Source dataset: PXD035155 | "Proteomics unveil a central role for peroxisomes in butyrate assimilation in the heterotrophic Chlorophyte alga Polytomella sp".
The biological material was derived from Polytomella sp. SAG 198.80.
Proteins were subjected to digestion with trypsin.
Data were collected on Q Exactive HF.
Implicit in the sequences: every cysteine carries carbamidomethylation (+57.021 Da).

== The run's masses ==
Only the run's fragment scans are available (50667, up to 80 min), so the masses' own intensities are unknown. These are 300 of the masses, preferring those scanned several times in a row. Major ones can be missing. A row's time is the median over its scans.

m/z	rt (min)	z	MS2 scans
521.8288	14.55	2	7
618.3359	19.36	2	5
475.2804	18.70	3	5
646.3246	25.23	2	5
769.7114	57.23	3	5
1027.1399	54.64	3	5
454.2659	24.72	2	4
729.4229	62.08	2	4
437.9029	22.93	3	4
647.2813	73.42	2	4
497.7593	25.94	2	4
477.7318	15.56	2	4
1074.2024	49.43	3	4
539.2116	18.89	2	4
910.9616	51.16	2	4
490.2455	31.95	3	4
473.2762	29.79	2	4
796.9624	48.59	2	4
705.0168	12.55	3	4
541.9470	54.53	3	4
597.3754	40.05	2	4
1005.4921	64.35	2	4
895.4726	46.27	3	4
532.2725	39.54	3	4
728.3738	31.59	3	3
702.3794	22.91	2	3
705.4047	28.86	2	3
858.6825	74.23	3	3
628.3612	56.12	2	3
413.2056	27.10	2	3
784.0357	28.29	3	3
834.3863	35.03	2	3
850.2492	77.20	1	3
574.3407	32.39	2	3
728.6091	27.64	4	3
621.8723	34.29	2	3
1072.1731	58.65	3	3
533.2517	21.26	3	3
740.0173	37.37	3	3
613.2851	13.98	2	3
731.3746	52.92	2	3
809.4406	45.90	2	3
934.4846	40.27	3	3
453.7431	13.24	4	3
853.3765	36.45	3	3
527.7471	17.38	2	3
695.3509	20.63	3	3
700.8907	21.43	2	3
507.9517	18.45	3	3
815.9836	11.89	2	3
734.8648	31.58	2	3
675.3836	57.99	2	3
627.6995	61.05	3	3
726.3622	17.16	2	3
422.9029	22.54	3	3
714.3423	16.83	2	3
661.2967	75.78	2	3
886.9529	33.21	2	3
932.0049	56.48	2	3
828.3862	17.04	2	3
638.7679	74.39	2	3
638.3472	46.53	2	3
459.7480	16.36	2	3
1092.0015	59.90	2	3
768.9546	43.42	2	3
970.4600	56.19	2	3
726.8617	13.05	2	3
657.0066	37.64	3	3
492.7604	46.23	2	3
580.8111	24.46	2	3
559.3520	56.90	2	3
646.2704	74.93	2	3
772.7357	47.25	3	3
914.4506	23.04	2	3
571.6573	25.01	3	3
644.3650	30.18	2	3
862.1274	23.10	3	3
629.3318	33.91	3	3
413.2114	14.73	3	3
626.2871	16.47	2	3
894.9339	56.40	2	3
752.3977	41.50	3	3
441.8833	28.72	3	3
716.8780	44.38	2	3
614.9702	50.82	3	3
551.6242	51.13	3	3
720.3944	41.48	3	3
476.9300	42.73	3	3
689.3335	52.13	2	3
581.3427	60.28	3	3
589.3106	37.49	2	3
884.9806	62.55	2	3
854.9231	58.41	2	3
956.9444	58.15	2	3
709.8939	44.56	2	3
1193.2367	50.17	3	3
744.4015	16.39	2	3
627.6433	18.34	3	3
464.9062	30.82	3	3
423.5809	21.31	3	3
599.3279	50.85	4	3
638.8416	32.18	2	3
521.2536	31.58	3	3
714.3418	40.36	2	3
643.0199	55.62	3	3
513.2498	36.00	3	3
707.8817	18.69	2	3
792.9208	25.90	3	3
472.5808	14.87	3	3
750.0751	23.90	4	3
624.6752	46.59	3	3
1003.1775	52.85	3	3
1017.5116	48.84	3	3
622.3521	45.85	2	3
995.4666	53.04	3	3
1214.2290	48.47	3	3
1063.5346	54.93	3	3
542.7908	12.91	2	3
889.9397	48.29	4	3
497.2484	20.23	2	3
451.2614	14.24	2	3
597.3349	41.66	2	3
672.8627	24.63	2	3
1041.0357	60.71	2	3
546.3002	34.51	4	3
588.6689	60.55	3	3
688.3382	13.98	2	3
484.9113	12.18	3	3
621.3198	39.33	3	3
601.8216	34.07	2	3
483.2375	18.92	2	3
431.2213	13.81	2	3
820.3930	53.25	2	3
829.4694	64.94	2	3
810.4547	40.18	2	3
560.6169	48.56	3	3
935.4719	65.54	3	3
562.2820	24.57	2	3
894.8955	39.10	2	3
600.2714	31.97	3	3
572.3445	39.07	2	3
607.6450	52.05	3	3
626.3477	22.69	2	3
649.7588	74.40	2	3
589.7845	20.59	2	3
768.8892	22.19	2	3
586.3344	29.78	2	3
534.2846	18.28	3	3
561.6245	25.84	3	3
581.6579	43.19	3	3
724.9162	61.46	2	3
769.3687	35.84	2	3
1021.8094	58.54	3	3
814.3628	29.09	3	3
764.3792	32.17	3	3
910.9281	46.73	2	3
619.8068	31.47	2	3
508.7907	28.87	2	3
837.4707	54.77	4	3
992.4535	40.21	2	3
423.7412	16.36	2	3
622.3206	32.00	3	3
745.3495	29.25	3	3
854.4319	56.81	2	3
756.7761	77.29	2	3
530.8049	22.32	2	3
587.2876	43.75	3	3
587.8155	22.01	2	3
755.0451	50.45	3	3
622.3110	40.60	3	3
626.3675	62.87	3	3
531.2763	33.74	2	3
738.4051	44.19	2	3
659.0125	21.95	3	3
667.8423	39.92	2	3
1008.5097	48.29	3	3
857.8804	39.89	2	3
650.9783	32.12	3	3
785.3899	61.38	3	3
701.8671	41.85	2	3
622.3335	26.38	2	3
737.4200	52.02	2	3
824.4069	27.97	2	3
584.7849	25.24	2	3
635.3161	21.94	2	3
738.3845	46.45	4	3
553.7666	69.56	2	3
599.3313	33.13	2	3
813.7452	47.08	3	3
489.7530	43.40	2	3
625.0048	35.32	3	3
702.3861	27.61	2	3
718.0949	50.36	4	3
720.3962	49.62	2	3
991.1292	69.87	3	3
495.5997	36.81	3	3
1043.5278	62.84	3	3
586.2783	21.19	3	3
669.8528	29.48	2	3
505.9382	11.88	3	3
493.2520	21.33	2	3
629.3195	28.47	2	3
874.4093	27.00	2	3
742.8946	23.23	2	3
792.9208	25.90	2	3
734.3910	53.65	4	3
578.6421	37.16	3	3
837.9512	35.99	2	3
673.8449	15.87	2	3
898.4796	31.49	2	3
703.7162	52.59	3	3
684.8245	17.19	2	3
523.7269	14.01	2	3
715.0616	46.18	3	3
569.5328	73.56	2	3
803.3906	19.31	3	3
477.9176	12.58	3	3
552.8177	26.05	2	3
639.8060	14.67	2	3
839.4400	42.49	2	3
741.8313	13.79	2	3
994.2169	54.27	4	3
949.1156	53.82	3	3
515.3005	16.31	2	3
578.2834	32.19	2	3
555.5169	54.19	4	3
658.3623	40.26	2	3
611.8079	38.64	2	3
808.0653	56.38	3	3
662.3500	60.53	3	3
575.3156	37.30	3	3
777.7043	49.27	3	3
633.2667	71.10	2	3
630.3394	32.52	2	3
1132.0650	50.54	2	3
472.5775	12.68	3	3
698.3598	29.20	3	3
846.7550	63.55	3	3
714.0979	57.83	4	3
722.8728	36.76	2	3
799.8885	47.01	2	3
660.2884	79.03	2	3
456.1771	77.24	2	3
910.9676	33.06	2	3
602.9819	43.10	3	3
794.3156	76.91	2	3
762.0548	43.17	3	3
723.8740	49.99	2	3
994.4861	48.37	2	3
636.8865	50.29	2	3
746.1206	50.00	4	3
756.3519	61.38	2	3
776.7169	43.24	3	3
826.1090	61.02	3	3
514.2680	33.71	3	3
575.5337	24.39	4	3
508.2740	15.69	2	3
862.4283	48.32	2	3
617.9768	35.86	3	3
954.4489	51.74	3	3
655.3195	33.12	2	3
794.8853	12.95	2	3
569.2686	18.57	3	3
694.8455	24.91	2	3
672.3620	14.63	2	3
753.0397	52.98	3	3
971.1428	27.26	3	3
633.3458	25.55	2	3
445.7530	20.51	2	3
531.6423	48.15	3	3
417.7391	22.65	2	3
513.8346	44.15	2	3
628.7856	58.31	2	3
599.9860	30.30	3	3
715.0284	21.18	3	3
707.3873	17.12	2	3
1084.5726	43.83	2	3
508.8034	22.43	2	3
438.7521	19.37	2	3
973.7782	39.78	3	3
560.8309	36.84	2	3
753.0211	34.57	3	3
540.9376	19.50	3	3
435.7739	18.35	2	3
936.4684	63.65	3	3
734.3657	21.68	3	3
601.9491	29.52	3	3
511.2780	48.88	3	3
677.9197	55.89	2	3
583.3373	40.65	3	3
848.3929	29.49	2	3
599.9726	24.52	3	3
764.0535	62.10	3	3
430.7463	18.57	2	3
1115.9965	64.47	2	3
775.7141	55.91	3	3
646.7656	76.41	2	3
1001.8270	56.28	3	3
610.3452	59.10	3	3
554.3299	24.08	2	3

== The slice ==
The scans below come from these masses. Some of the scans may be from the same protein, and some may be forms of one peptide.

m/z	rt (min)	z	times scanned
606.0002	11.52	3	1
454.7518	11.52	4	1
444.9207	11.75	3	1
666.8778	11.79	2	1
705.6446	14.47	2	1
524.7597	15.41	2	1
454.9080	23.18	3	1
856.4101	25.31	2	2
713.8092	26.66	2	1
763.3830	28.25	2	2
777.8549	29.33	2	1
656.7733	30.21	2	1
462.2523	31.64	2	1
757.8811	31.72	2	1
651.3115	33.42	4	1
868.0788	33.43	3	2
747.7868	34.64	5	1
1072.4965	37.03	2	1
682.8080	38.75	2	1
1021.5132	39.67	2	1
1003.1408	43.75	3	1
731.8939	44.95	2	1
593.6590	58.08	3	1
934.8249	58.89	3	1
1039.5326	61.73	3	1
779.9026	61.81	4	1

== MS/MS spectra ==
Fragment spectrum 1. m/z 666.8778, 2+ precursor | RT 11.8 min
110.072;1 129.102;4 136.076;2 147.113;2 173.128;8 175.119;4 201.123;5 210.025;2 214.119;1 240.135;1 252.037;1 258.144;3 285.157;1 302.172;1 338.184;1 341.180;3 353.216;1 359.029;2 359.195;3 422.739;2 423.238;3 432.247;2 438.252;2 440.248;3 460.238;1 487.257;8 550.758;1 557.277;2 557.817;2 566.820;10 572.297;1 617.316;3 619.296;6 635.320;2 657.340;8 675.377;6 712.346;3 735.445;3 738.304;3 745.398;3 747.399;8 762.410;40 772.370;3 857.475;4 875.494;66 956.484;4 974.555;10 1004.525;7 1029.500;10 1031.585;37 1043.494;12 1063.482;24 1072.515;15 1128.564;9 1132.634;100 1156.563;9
Shortlist:
* TVTGVLSSRPTSK	secure
Fragment assignments:
  129.102 y1-H2O
  147.113 y1
  173.128 a2
  201.123 b2
  240.135 int VTG-H2O
  258.144 int VTG
  302.172 b3
  341.180 b4-H2O
  359.195 b4
  432.247 y4
  438.252 y8^2+
  440.248 b5-H2O
  557.817 y11-H2O^2+
  566.820 y11^2+
  675.377 y6
  762.410 y7
  857.475 y8-H2O
  875.494 y8
  974.555 y9
  1031.585 y10
  1132.634 y11

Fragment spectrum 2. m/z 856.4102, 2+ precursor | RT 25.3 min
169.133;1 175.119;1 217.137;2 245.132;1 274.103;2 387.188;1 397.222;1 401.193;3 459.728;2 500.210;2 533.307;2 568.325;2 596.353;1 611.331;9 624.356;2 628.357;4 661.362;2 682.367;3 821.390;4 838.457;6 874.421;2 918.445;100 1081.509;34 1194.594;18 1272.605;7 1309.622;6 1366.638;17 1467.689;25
Shortlist:
* LMTGDLYPCQGTVTR	secure
Fragment assignments:
  175.119 y1
  217.137 a2
  245.132 b2
  274.103 int TGD
  387.188 int TGDL
  459.728 y8^2+
  533.307 y5
  661.362 y6
  821.390 y7
  918.445 y8
  1081.509 y9
  1194.594 y10
  1309.622 y11
  1366.638 y12
  1467.689 y13

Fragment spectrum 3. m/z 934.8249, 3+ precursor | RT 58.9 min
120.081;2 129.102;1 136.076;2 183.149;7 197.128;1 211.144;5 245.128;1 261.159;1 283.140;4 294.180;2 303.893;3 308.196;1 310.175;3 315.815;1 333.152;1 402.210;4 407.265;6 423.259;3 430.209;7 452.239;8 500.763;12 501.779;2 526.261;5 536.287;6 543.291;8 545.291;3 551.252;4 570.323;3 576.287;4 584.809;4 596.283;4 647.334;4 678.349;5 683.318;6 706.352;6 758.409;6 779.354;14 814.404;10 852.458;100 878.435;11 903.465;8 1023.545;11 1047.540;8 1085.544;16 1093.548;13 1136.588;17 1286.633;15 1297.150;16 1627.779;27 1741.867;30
Shortlist:
* LPPPVLPFHDVSFGYNGLPANFLYK	probable
Fragment assignments:
  120.081 immonium F
  129.102 y1-H2O
  136.076 immonium Y
  183.149 a2
  211.144 b2
  283.140 int PAN
  294.180 int PPV
  308.196 b3
  310.175 y2
  333.152 int ANF
  407.265 int PPVL
  423.259 y3
  430.209 int PANF
  543.291 int PANFL
  570.323 y4
  596.283 int PFHDV
  683.318 int PFHDVS
  706.352 int PANFLY
  852.458 y7

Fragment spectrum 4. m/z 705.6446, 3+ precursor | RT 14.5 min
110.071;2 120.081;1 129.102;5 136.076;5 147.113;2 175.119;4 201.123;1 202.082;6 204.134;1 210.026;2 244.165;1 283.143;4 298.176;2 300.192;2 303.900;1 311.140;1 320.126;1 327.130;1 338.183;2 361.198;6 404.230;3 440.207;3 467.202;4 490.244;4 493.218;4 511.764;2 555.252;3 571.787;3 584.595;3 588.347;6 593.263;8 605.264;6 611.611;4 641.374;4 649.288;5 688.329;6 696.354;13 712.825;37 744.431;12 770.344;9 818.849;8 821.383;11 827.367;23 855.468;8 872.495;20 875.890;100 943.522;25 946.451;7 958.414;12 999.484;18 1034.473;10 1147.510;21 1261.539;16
Shortlist:
* SNYPNDGTFKRDDDEWR	secure
Fragment assignments:
  120.081 immonium F
  136.076 immonium Y
  175.119 y1
  202.082 b2
  327.130 int PND
  361.198 y2
  490.244 y3
  605.264 y4
  712.825 y11^2+
  770.344 y12^2+
  818.849 y13-NH3^2+
  827.367 y13^2+
  875.890 y14^2+

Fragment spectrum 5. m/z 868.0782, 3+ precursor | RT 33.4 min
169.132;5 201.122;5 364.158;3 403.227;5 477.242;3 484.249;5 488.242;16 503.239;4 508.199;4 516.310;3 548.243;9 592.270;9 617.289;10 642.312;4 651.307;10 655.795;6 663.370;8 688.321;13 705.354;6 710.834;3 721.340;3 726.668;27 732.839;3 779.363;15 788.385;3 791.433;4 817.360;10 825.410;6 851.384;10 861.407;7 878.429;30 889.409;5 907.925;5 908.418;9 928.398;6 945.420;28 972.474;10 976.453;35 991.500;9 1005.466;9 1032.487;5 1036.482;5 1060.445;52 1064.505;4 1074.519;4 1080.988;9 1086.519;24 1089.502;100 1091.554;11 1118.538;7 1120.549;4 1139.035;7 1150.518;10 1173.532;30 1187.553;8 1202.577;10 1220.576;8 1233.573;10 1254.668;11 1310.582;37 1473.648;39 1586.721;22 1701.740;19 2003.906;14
Shortlist:
* EVPVPEHLDIYHLDQEAEPTDR	secure
Fragment assignments:
  201.122 a2
  364.158 int PEH
  477.242 int PEHL
  488.242 y4
  592.270 int PEHLD
  617.289 y5
  655.795 y11^2+
  688.321 y6
  705.354 int PEHLDI
  788.385 b7
  817.360 y7
  851.384 y14^2+
  907.925 y15^2+
  928.398 y8-NH3
  945.420 y8
  976.453 y16^2+
  1060.445 y9
  1080.988 y18-NH3^2+
  1089.502 y18^2+
  1139.035 y19^2+
  1173.532 y10
  1187.553 y20^2+
  1310.582 y11
  1473.648 y12
  1586.721 y13
  1701.740 y14

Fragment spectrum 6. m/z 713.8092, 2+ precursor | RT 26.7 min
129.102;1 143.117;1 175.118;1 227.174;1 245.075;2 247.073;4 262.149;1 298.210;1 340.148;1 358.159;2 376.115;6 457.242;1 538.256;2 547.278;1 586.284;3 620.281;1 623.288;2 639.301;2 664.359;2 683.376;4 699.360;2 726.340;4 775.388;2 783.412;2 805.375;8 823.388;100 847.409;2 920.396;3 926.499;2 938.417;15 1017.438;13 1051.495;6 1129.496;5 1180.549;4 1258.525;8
Shortlist:
* MDELDPSTFESR	secure
Fragment assignments:
  175.118 y1
  245.075 int DE
  247.073 b2
  262.149 y2
  340.148 int DEL-H2O
  358.159 int DEL
  376.115 b3
  538.256 y4
  639.301 y5
  726.340 y6
  805.375 y7-H2O
  823.388 y7
  920.396 y8-H2O
  938.417 y8
  1051.495 y9
  1180.549 y10

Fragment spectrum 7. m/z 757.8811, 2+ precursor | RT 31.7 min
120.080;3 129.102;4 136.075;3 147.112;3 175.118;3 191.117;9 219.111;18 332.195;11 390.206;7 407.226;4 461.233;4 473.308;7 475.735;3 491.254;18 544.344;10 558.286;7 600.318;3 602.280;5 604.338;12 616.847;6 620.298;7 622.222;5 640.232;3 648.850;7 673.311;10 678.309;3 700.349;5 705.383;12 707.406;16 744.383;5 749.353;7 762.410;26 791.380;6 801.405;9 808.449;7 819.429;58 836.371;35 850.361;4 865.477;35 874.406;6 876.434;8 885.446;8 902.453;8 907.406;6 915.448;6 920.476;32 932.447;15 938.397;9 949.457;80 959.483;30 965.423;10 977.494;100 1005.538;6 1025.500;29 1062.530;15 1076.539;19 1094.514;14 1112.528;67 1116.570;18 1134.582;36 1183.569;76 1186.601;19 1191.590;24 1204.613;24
Shortlist:
* AFIASCGTYANLVK	secure
Fragment assignments:
  120.080 immonium F
  129.102 y1-H2O
  136.075 immonium Y
  147.112 y1
  191.117 a2
  219.111 b2
  332.195 b3
  473.308 y4
  544.344 y5
  707.406 y6
  808.449 y7
  865.477 y8
  1025.500 y9
  1094.514 y10-H2O
  1112.528 y10
  1183.569 y11

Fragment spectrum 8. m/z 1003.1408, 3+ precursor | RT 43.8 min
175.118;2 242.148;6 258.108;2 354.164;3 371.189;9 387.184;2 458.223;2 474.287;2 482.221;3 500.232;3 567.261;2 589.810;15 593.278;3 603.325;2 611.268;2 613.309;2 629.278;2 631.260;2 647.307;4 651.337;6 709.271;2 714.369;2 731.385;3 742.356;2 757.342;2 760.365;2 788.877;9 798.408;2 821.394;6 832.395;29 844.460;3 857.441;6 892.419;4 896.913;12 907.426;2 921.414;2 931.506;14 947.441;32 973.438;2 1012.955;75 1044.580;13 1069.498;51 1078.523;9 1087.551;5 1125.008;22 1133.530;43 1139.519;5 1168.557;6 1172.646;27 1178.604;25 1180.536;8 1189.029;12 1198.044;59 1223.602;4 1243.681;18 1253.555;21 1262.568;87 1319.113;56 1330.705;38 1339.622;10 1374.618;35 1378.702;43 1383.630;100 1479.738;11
Shortlist:
* LQELEEQIMTESGPEDERLEALYER	secure
Fragment assignments:
  175.118 y1
  242.148 b2
  258.108 int QE
  354.164 b3-NH3
  371.189 b3
  500.232 int QELE
  589.810 y9^2+
  613.309 b5
  651.337 y5
  742.356 b6
  760.365 y12^2+
  788.877 y13^2+
  832.395 y14^2+
  896.913 y15^2+
  947.441 y16^2+
  1012.955 y17^2+
  1069.498 y18^2+
  1125.008 y19-NH3^2+
  1133.530 y19^2+
  1178.604 y9
  1189.029 y20-H2O^2+
  1198.044 y20^2+
  1253.555 y21-H2O^2+
  1262.568 y21^2+
  1319.113 y22^2+
  1374.618 y23-H2O^2+
  1383.630 y23^2+

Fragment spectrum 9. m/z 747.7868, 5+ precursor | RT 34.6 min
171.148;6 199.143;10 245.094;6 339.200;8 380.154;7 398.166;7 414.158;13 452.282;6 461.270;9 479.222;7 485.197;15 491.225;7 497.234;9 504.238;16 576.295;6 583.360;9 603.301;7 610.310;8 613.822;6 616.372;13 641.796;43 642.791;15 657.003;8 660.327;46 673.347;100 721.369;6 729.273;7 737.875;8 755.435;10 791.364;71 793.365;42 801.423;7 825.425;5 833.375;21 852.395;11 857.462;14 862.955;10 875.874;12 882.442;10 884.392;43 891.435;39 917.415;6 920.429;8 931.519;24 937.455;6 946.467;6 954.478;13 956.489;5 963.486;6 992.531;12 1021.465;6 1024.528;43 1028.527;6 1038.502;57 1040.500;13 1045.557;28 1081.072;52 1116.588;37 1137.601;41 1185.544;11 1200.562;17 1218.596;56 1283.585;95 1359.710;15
Shortlist:
* EGQTVILPVEKPIKPEGHLQM[Oxidation]LYGNLCPDGSVAK at M+1	outside chance
* EGQTVILPVEKPIKPEGHLQM[Oxidation]LYGN[Deamidated]LCPDGSVAK	outside chance
* EGQTVILPVEKPIKPEGHLQ[Deamidated]M[Oxidation]LYGNLCPDGSVAK	outside chance
Fragment assignments, taking the likeliest candidate:
  398.166 b4-H2O
  461.270 y5
  497.234 b5-H2O
  576.295 y6
  610.310 b6-H2O
  673.347 y7
  833.375 y8
  891.435 y16^2+
  946.467 y9

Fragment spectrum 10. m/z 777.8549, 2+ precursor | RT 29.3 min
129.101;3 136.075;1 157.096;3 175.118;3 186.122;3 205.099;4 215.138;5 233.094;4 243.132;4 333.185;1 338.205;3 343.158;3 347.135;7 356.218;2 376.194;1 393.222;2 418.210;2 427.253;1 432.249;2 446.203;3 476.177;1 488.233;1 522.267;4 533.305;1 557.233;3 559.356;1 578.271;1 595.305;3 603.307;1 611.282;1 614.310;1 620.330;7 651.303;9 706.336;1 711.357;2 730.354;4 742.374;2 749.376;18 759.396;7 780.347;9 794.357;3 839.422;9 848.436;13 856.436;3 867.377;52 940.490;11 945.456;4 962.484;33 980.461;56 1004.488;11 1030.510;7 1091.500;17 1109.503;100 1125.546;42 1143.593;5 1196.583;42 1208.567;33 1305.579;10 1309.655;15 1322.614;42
Shortlist:
* TMNVEISEEEFAR	secure
Fragment assignments:
  175.118 y1
  205.099 a2
  215.138 int EI-CO
  233.094 b2
  243.132 int EI
  343.158 int NVE
  347.135 b3
  376.194 y3-NH3
  393.222 y3
  418.210 a4
  446.203 b4
  522.267 y4
  557.233 b5-H2O
  651.303 y5
  780.347 y6
  867.377 y7
  980.461 y8
  1091.500 y9-H2O
  1109.503 y9
  1208.567 y10
  1305.579 y11-NH3
  1322.614 y11

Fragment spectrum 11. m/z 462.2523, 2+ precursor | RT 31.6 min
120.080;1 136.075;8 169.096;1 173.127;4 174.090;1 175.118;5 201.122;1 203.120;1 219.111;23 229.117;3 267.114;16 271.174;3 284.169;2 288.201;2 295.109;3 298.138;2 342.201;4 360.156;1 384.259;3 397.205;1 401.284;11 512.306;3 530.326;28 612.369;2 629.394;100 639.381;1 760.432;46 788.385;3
Shortlist:
* YMVELLR	secure
Fragment assignments:
  136.075 immonium Y
  175.118 y1
  201.122 int VE-CO
  229.117 int VE
  267.114 a2
  271.174 y2-NH3
  288.201 y2
  295.109 b2
  342.201 int VEL
  360.156 int MVE
  384.259 y3-NH3
  401.284 y3
  530.326 y4
  612.369 y5-NH3
  629.394 y5
  760.432 y6

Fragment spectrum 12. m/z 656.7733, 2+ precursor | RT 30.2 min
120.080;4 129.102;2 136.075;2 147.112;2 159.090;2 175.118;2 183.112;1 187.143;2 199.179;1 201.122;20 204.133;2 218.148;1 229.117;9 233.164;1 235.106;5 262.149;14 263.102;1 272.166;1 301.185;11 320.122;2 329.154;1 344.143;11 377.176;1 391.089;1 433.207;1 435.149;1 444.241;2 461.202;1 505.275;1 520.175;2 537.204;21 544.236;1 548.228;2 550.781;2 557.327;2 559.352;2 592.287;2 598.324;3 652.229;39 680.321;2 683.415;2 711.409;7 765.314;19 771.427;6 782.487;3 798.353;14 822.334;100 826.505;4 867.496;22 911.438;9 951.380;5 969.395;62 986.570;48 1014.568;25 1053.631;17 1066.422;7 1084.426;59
Shortlist:
* DLDFGIDCDSR	secure
Fragment assignments:
  120.080 immonium F
  175.118 y1
  201.122 a2
  229.117 b2
  235.106 int DF-CO
  262.149 y2
  263.102 int DF
  320.122 int DFG
  344.143 b3
  377.176 y3
  391.089 int DCD
  433.207 int LDFG
  520.175 y4-NH3
  537.204 y4
  548.228 b5
  652.229 y5
  765.314 y6
  822.334 y7
  969.395 y8
  1066.422 y9-H2O
  1084.426 y9

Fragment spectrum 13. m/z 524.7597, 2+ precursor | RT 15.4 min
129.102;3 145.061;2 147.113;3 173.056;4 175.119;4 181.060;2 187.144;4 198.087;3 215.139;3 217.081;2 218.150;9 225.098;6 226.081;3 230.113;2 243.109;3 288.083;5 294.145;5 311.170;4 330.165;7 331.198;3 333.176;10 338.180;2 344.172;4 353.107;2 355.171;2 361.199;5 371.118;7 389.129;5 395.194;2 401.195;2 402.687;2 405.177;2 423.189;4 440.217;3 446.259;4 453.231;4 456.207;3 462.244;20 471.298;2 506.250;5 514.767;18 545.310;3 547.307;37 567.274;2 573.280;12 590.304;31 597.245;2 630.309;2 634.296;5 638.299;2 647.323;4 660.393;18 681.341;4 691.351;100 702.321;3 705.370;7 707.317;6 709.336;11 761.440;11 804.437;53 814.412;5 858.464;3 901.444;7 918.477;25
Shortlist:
* DGDTITIDAK	secure
Fragment assignments:
  129.102 y1-H2O
  145.061 a2
  147.113 y1
  173.056 b2
  218.150 y2
  288.083 b3
  330.165 int DTI
  333.176 y3
  371.118 b4-H2O
  389.129 b4
  446.259 y4
  547.307 y5
  660.393 y6
  761.440 y7

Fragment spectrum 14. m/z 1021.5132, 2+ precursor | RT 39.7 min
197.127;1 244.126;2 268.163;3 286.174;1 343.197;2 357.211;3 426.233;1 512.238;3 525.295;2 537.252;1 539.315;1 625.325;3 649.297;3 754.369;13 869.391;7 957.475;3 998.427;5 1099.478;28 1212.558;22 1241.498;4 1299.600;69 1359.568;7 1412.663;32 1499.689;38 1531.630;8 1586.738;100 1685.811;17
Shortlist:
* LTAAVSSLSLTEDEIYSSR	secure
Fragment assignments:
  197.127 b2-H2O
  244.126 int TAA
  268.163 b3-H2O
  286.174 b3
  343.197 int TAAV
  357.211 b4
  512.238 y4
  525.295 b6-H2O
  625.325 y5
  754.369 y6
  869.391 y7
  998.427 y8
  1099.478 y9
  1212.558 y10
  1299.600 y11
  1412.663 y12
  1499.689 y13
  1586.738 y14
  1685.811 y15

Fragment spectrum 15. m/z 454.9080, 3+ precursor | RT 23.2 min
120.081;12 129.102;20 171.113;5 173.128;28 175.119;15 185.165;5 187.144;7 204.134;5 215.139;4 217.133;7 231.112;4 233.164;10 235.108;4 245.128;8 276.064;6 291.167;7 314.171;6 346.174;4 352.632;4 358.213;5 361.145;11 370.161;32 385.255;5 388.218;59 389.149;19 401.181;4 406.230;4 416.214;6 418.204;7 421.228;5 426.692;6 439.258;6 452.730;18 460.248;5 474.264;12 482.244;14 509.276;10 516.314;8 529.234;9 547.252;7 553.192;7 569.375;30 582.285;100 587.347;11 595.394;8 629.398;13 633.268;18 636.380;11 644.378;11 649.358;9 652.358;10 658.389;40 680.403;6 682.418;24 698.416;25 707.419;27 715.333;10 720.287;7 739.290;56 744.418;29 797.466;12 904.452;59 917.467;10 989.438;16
Shortlist:
* TPFLCDLKPSGK	secure
Fragment assignments:
  120.081 immonium F
  129.102 y1-H2O
  171.113 a2
  204.134 y2
  291.167 y3
  346.174 b3
  358.213 int PFL
  388.218 y4
  389.149 int LCD
  452.730 y8^2+
  509.276 y9^2+
  516.314 y5
  629.398 y6
  633.268 int PFLCD
  744.418 y7
  904.452 y8

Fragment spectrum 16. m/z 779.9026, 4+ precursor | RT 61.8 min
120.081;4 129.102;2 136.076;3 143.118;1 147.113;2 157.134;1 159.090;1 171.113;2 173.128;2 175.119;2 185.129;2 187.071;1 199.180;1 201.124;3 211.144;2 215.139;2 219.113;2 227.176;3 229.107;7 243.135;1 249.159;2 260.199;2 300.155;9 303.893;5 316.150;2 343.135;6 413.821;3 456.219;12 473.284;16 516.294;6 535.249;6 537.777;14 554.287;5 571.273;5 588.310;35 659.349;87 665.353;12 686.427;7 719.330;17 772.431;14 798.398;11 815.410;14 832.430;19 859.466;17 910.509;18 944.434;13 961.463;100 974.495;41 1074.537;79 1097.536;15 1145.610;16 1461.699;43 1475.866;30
Shortlist:
* NNNLLLLDEPTNHLDIEAIDSLADAINR	probable
Fragment assignments:
  175.119 y1
  300.155 int AID
  316.150 int IDS
  343.135 b3
  456.219 b4
  473.284 y4
  588.310 y5
  659.349 y6
  772.431 y7
  859.466 y8
  910.509 b8
  974.495 y9

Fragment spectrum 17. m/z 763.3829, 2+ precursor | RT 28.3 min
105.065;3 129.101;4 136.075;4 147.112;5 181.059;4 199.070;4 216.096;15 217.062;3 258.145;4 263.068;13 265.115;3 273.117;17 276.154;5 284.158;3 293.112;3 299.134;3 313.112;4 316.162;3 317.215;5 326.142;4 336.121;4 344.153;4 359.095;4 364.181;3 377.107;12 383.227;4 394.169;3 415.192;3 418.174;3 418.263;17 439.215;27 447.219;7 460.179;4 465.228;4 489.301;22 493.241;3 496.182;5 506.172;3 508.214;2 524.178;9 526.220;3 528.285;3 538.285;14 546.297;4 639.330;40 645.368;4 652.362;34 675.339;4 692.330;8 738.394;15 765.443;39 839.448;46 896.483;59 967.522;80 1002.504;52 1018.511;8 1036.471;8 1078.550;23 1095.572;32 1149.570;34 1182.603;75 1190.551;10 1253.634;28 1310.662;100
Shortlist:
* SQGASQAMLYATGLK	secure
Fragment assignments:
  129.101 y1-H2O
  136.075 immonium Y
  147.112 y1
  199.070 b2-NH3
  216.096 b2
  273.117 b3
  316.162 a4
  317.215 y3
  326.142 b4-H2O
  344.153 b4
  383.227 y7^2+
  418.174 int SQAM
  418.263 y4
  489.301 y5
  652.362 y6
  765.443 y7
  896.483 y8
  967.522 y9
  1078.550 y10-NH3
  1095.572 y10
  1182.603 y11
  1253.634 y12
  1310.662 y13

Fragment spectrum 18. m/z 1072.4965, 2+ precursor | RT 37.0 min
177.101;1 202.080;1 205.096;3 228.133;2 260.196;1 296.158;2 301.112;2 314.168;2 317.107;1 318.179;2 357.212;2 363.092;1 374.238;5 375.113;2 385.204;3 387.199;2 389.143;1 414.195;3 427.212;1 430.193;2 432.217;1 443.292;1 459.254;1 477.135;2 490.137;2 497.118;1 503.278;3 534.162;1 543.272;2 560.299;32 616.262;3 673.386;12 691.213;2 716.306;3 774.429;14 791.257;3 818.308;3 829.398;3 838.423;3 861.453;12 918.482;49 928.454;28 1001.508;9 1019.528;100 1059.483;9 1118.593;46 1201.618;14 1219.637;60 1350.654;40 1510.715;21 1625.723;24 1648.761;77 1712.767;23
Shortlist:
* GFINSDCMTVTGSTIGENLK	secure
Fragment assignments:
  177.101 a2
  202.080 int NS
  205.096 b2
  228.133 int IN
  260.196 y2
  301.112 int GEN
  317.107 int NSD
  318.179 b3
  357.212 y3-NH3
  363.092 int SDC
  374.238 y3
  414.195 int IGEN
  430.193 int INSD
  432.217 b4
  477.135 int NSDC
  503.278 y4
  543.272 y5-NH3
  560.299 y5
  616.262 b6-H2O
  673.386 y6
  774.429 y7
  861.453 y8
  918.482 y9
  1001.508 y10-H2O
  1019.528 y10
  1118.593 y11
  1201.618 y12-H2O
  1219.637 y12
  1510.715 y14
  1625.723 y15
  1712.767 y16

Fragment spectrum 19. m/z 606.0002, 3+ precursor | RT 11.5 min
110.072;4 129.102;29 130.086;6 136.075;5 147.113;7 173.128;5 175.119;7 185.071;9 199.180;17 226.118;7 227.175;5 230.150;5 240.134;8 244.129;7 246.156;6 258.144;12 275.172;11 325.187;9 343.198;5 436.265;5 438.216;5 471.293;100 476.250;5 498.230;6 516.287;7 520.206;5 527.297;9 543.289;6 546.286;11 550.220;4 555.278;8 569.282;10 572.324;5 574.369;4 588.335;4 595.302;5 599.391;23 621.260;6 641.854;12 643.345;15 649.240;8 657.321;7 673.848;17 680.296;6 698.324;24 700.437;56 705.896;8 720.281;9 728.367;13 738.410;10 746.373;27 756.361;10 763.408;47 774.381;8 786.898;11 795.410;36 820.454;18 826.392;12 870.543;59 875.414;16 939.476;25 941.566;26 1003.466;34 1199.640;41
Shortlist:
* ILDKM[Oxidation]EEAGLTKPVQK	secure
Fragment assignments:
  129.102 y1-H2O
  130.086 y1-NH3
  147.113 y1
  199.180 a2
  227.175 b2
  230.150 int TK
  244.129 int DK
  258.144 y2-NH3
  275.172 y2
  325.187 int PVQ
  343.198 int AGLT
  438.216 b7^2+
  471.293 y4
  520.206 int DKM[Oxidation]E
  527.297 y10-NH3^2+
  599.391 y5
  641.854 y12-CH4SO^2+
  673.848 y12^2+
  700.437 y6
  728.367 b6-H2O
  746.373 b6
  786.898 y14-NH3^2+
  795.410 y14^2+
  870.543 y8
  875.414 b7
  939.476 b9-CH4SO
  941.566 y9
  1003.466 b9
  1199.640 y11

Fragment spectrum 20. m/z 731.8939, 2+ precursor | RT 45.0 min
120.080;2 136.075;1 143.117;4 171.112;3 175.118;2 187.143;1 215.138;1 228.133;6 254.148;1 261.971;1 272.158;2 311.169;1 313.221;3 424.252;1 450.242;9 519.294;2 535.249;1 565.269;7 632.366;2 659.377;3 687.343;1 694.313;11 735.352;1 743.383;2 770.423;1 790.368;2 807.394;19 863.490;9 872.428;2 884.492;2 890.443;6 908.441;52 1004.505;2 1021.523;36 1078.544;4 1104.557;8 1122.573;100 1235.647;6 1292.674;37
Shortlist:
* AVGITLTLEDFQR	secure
Fragment assignments:
  120.080 immonium F
  143.117 a2
  171.112 b2
  175.118 y1
  187.143 int IT-CO
  215.138 int IT
  228.133 b3
  254.148 int GIT-H2O
  272.158 int GIT
  424.252 b5-H2O
  450.242 y3
  565.269 y4
  694.313 y5
  790.368 y6-NH3
  807.394 y6
  908.441 y7
  1004.505 y8-NH3
  1021.523 y8
  1104.557 y9-H2O
  1122.573 y9
  1235.647 y10
  1292.674 y11

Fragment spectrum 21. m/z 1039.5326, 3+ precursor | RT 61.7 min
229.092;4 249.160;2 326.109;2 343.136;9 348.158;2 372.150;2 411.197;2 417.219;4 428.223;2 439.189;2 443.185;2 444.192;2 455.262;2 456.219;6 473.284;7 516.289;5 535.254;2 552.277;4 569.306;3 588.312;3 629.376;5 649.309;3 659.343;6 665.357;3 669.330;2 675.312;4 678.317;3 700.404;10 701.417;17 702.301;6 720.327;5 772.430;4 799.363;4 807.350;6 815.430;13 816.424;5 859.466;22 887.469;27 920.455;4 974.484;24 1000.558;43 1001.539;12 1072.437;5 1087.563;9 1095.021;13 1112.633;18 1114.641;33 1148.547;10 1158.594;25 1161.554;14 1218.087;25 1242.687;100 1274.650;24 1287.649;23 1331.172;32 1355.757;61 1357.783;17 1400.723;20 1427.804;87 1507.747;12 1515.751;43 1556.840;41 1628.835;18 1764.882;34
The same neutral mass as scan 16, in a different charge state and at about the same time. Recurring here: scan 16's b3, b4, y4, y5, y6, y7, y8 and y9.
Shortlist:
* NNNLLLLDEPTNHLDIEAIDSLADAINR	secure
Fragment assignments:
  229.092 b2
  326.109 b3-NH3
  343.136 b3
  428.223 a4
  439.189 b4-NH3
  455.262 int NNLL
  456.219 b4
  473.284 y4
  552.277 b5-NH3
  569.306 b5
  588.312 y5
  659.343 y6
  665.357 b6-NH3
  678.317 int PTNHLD
  772.430 y7
  859.466 y8
  974.484 y9
  1087.563 y10
  1095.021 y20-H2O^2+
  1158.594 y11
  1161.554 y21^2+
  1218.087 y22^2+
  1274.650 y23^2+
  1287.649 y12
  1331.172 y24^2+
  1400.723 y13
  1515.751 y14
  1628.835 y15

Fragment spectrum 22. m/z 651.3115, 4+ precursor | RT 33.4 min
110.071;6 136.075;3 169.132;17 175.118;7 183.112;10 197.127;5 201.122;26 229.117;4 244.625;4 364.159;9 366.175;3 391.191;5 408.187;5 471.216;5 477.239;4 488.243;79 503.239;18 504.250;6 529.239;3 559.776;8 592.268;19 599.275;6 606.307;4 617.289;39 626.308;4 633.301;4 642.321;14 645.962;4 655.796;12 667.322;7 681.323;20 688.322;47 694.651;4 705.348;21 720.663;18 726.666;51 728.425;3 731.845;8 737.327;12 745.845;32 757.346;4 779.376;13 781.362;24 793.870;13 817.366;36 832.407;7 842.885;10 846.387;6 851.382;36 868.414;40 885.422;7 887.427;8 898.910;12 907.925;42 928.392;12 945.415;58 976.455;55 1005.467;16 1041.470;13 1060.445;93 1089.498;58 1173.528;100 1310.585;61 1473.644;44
The same neutral mass as scan 5, at another charge and at about the same time. The peaks in common include scan 5's y10, y11, y11^2+, y12, y14^2+, y15^2+, y16^2+ and y18^2+.
Shortlist:
* EVPVPEHLDIYHLDQEAEPTDR	secure
Fragment assignments:
  110.071 immonium H
  136.075 immonium Y
  169.132 int VP-CO
  175.118 y1
  197.127 int VP
  201.122 a2
  229.117 b2
  244.625 y4^2+
  364.159 int PEH
  366.175 int HLD
  391.191 y3
  471.216 y4-NH3
  477.239 b12^3+
  488.243 y4
  529.239 int DIYH
  592.268 int PEHLD
  599.275 y5-H2O
  617.289 y5
  655.796 y11^2+
  688.322 y6
  705.348 int PEHLDI
  726.666 y18^3+
  737.327 y12^2+
  793.870 y13^2+
  817.366 y7
  851.382 y14^2+
  898.910 y15-H2O^2+
  907.925 y15^2+
  928.392 y8-NH3
  945.415 y8
  976.455 y16^2+
  1060.445 y9
  1089.498 y18^2+
  1173.528 y10
  1310.585 y11
  1473.644 y12

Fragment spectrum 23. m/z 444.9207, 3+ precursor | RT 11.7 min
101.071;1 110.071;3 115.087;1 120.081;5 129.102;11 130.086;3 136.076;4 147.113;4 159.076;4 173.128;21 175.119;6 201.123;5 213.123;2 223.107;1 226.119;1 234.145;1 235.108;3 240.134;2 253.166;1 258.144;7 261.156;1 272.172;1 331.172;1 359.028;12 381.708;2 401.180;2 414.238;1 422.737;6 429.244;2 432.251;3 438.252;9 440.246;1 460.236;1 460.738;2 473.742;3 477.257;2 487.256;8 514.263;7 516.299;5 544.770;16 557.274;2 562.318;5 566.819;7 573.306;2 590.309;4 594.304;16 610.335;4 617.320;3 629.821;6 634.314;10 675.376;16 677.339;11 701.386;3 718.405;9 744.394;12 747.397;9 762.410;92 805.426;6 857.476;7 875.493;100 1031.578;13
Same neutral mass as scan 1, at another charge and at about the same time. The peaks in common include that scan's b2, y1, y6, y7, y8, y8^2+, y10 and y11^2+.
Shortlist:
* TVTGVLSSRPTSK	secure
Fragment assignments:
  129.102 y1-H2O
  130.086 y1-NH3
  147.113 y1
  159.076 int TG
  173.128 a2
  201.123 b2
  234.145 y2
  240.134 int VTG-H2O
  258.144 int VTG
  331.172 int SSR
  381.708 y7^2+
  414.238 y4-H2O
  429.244 y8-H2O^2+
  438.252 y8^2+
  440.246 b5-H2O
  516.299 y10^2+
  566.819 y11^2+
  675.376 y6
  744.394 y7-H2O
  762.410 y7
  857.476 y8-H2O
  875.493 y8
  1031.578 y10

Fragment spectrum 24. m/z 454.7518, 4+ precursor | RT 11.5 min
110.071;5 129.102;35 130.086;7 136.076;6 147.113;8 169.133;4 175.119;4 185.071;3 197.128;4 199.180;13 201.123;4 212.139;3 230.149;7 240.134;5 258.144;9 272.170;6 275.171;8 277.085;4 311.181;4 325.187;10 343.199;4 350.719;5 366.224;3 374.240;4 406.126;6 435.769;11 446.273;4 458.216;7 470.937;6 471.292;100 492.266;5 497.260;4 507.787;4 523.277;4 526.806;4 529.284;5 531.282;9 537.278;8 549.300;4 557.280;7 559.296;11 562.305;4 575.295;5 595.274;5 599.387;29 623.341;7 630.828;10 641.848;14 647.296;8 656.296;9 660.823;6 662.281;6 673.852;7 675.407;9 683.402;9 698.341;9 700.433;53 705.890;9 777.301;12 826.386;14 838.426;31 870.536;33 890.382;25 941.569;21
Same neutral mass as scan 19, in a different charge state and at about the same time. Recurring here: scan 19's y1, y2, y4, y5, y6, y8, y9 and y12^2+.
Shortlist:
* ILDKM[Oxidation]EEAGLTKPVQK	secure
Fragment assignments:
  129.102 y1-H2O
  130.086 y1-NH3
  147.113 y1
  169.133 int PV-CO
  197.128 int PV
  199.180 a2
  212.139 int TK-H2O
  230.149 int TK
  258.144 y2-NH3
  275.171 y2
  277.085 int M[Oxidation]E
  325.187 int PVQ
  343.199 int AGLT
  350.719 y6^2+
  374.240 y3
  406.126 int M[Oxidation]EE
  435.769 y8^2+
  471.292 y4
  492.266 y13^3+
  526.806 y10-H2O^2+
  599.387 y5
  641.848 y12-CH4SO^2+
  673.852 y12^2+
  683.402 y6-NH3
  700.433 y6
  870.536 y8
  941.569 y9

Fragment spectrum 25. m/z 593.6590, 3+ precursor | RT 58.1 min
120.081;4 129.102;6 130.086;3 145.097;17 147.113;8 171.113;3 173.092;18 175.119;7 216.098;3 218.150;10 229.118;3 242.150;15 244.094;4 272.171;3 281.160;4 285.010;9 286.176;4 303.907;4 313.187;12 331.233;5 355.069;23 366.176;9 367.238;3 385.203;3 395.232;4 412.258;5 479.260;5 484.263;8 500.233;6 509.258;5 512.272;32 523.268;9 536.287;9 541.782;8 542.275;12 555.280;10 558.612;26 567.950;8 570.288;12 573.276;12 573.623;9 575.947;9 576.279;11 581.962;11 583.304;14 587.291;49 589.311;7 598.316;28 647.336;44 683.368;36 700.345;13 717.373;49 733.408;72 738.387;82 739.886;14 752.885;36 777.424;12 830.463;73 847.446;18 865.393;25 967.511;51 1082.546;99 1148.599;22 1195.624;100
Shortlist:
* TALQAVIDHIQEELAK	secure
Fragment assignments:
  129.102 y1-H2O
  130.086 y1-NH3
  145.097 a2
  147.113 y1
  171.113 int AV
  173.092 b2
  218.150 y2
  229.118 int ID
  242.150 int LQ
  286.176 b3
  313.187 int ALQ
  331.233 y3
  366.176 int IDH
  412.258 int LQAV
  479.260 int IDHI
  484.263 y8^2+
  500.233 int IQEE
  541.782 y9^2+
  589.311 y5
  598.316 y10^2+
  683.368 y12^2+
  700.345 y6-NH3
  717.373 y6
  738.387 y13-H2O^2+
  830.463 y7
  967.511 y8
  1082.546 y9
  1195.624 y10

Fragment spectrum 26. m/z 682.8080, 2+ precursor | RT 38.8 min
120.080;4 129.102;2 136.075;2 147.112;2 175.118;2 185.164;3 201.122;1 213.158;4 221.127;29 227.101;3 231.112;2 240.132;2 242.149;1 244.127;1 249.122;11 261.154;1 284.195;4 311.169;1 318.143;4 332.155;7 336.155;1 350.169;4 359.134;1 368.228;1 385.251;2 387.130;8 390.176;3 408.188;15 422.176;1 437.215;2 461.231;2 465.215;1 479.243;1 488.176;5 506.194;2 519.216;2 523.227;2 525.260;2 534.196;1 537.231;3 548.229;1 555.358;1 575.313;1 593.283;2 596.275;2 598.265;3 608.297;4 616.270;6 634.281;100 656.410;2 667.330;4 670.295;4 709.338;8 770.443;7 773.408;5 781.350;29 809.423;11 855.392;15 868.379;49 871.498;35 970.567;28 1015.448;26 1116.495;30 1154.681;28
Shortlist:
* TFTFSFPECTK	secure
Fragment assignments:
  120.080 immonium F
  129.102 y1-H2O
  147.112 y1
  221.127 a2
  227.101 int PE
  231.112 b2-H2O
  249.122 b2
  318.143 int TFS-H2O
  332.155 b3-H2O
  336.155 int TFS
  350.169 b3
  387.130 int PEC
  390.176 y3-H2O
  408.188 y3
  488.176 int PECT
  519.216 y4-H2O
  534.196 int FPEC
  537.231 y4
  616.270 y5-H2O
  634.281 y5
  781.350 y6
  868.379 y7
  1015.448 y8
  1116.495 y9

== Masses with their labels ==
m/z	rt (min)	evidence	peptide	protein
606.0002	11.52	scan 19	ILDKM[Oxidation]EEAGLTKPVQK	ABC transporter domain-containing protein (A0A7S0UP19)
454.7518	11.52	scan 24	ILDKM[Oxidation]EEAGLTKPVQK	ABC transporter domain-containing protein (A0A7S0UP19)
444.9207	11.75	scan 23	TVTGVLSSRPTSK	ABC transporter domain-containing protein (A0A7S0UP19)
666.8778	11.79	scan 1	TVTGVLSSRPTSK	ABC transporter domain-containing protein (A0A7S0UP19)
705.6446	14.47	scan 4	SNYPNDGTFKRDDDEWR	ABC transporter domain-containing protein (A0A7S0UP19)
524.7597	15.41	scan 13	DGDTITIDAK	dihydroxy-acid dehydratase (A0A7S0YG48)
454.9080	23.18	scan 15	TPFLCDLKPSGK	dihydroxy-acid dehydratase (A0A7S0YG48)
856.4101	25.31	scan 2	LMTGDLYPCQGTVTR	ABC transporter domain-containing protein (A0A7S0UP19)
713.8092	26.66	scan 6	MDELDPSTFESR	ABC transporter domain-containing protein (A0A7S0UP19)
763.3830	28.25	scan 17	SQGASQAMLYATGLK	dihydroxy-acid dehydratase (A0A7S0YG48)
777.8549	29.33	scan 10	TMNVEISEEEFAR	dihydroxy-acid dehydratase (A0A7S0YG48)
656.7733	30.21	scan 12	DLDFGIDCDSR	ABC transporter domain-containing protein (A0A7S0UP19)
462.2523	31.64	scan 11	YMVELLR	dihydroxy-acid dehydratase (A0A7S0YG48)
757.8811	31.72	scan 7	AFIASCGTYANLVK	ABC transporter domain-containing protein (A0A7S0UP19)
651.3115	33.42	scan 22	EVPVPEHLDIYHLDQEAEPTDR	ABC transporter domain-containing protein (A0A7S0UP19)
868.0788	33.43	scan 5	EVPVPEHLDIYHLDQEAEPTDR	ABC transporter domain-containing protein (A0A7S0UP19)
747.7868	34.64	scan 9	EGQTVILPVEKPIKPEGHLQM[Oxidation]LYGNLCPDGSVAK at M+1 (only a guess)	dihydroxy-acid dehydratase (A0A7S0YG48), if the peptide is right
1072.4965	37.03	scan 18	GFINSDCMTVTGSTIGENLK	dihydroxy-acid dehydratase (A0A7S0YG48)
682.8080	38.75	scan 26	TFTFSFPECTK	ABC transporter domain-containing protein (A0A7S0UP19)
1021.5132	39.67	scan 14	LTAAVSSLSLTEDEIYSSR	ABC transporter domain-containing protein (A0A7S0UP19)
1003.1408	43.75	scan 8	LQELEEQIMTESGPEDERLEALYER	ABC transporter domain-containing protein (A0A7S0UP19)
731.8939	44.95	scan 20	AVGITLTLEDFQR	dihydroxy-acid dehydratase (A0A7S0YG48)
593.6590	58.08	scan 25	TALQAVIDHIQEELAK	ABC transporter domain-containing protein (A0A7S0UP19)
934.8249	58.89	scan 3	LPPPVLPFHDVSFGYNGLPANFLYK	ABC transporter domain-containing protein (A0A7S0UP19)
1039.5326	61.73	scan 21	NNNLLLLDEPTNHLDIEAIDSLADAINR	ABC transporter domain-containing protein (A0A7S0UP19)
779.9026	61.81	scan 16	NNNLLLLDEPTNHLDIEAIDSLADAINR	ABC transporter domain-containing protein (A0A7S0UP19)

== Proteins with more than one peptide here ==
- Scans 1, 2, 3, 4, 5, 6, 7, 8, 12, 14, 16, 19, 21, 22, 23, 24, 25 and 26: 14 peptides of ABC transporter domain-containing protein (PPAR00522_LOCUS490, A0A7S0UP19, Polytomella parva). These scans cover residues 27-58, 109-183, 316-329, 337-352, 355-401, 418-432, 461-477 and 514-541 of its 600 residues.
- Scans 10, 11, 13, 15, 17, 18 and 20: 7 peptides of dihydroxy-acid dehydratase (PPAR00522_LOCUS10829, A0A7S0YG48, Polytomella parva). These scans cover residues 56-70, 281-287, 327-339, 344-355, 378-397, 542-551 and 554-566 of its 601 residues. Scan 9 may belong here too.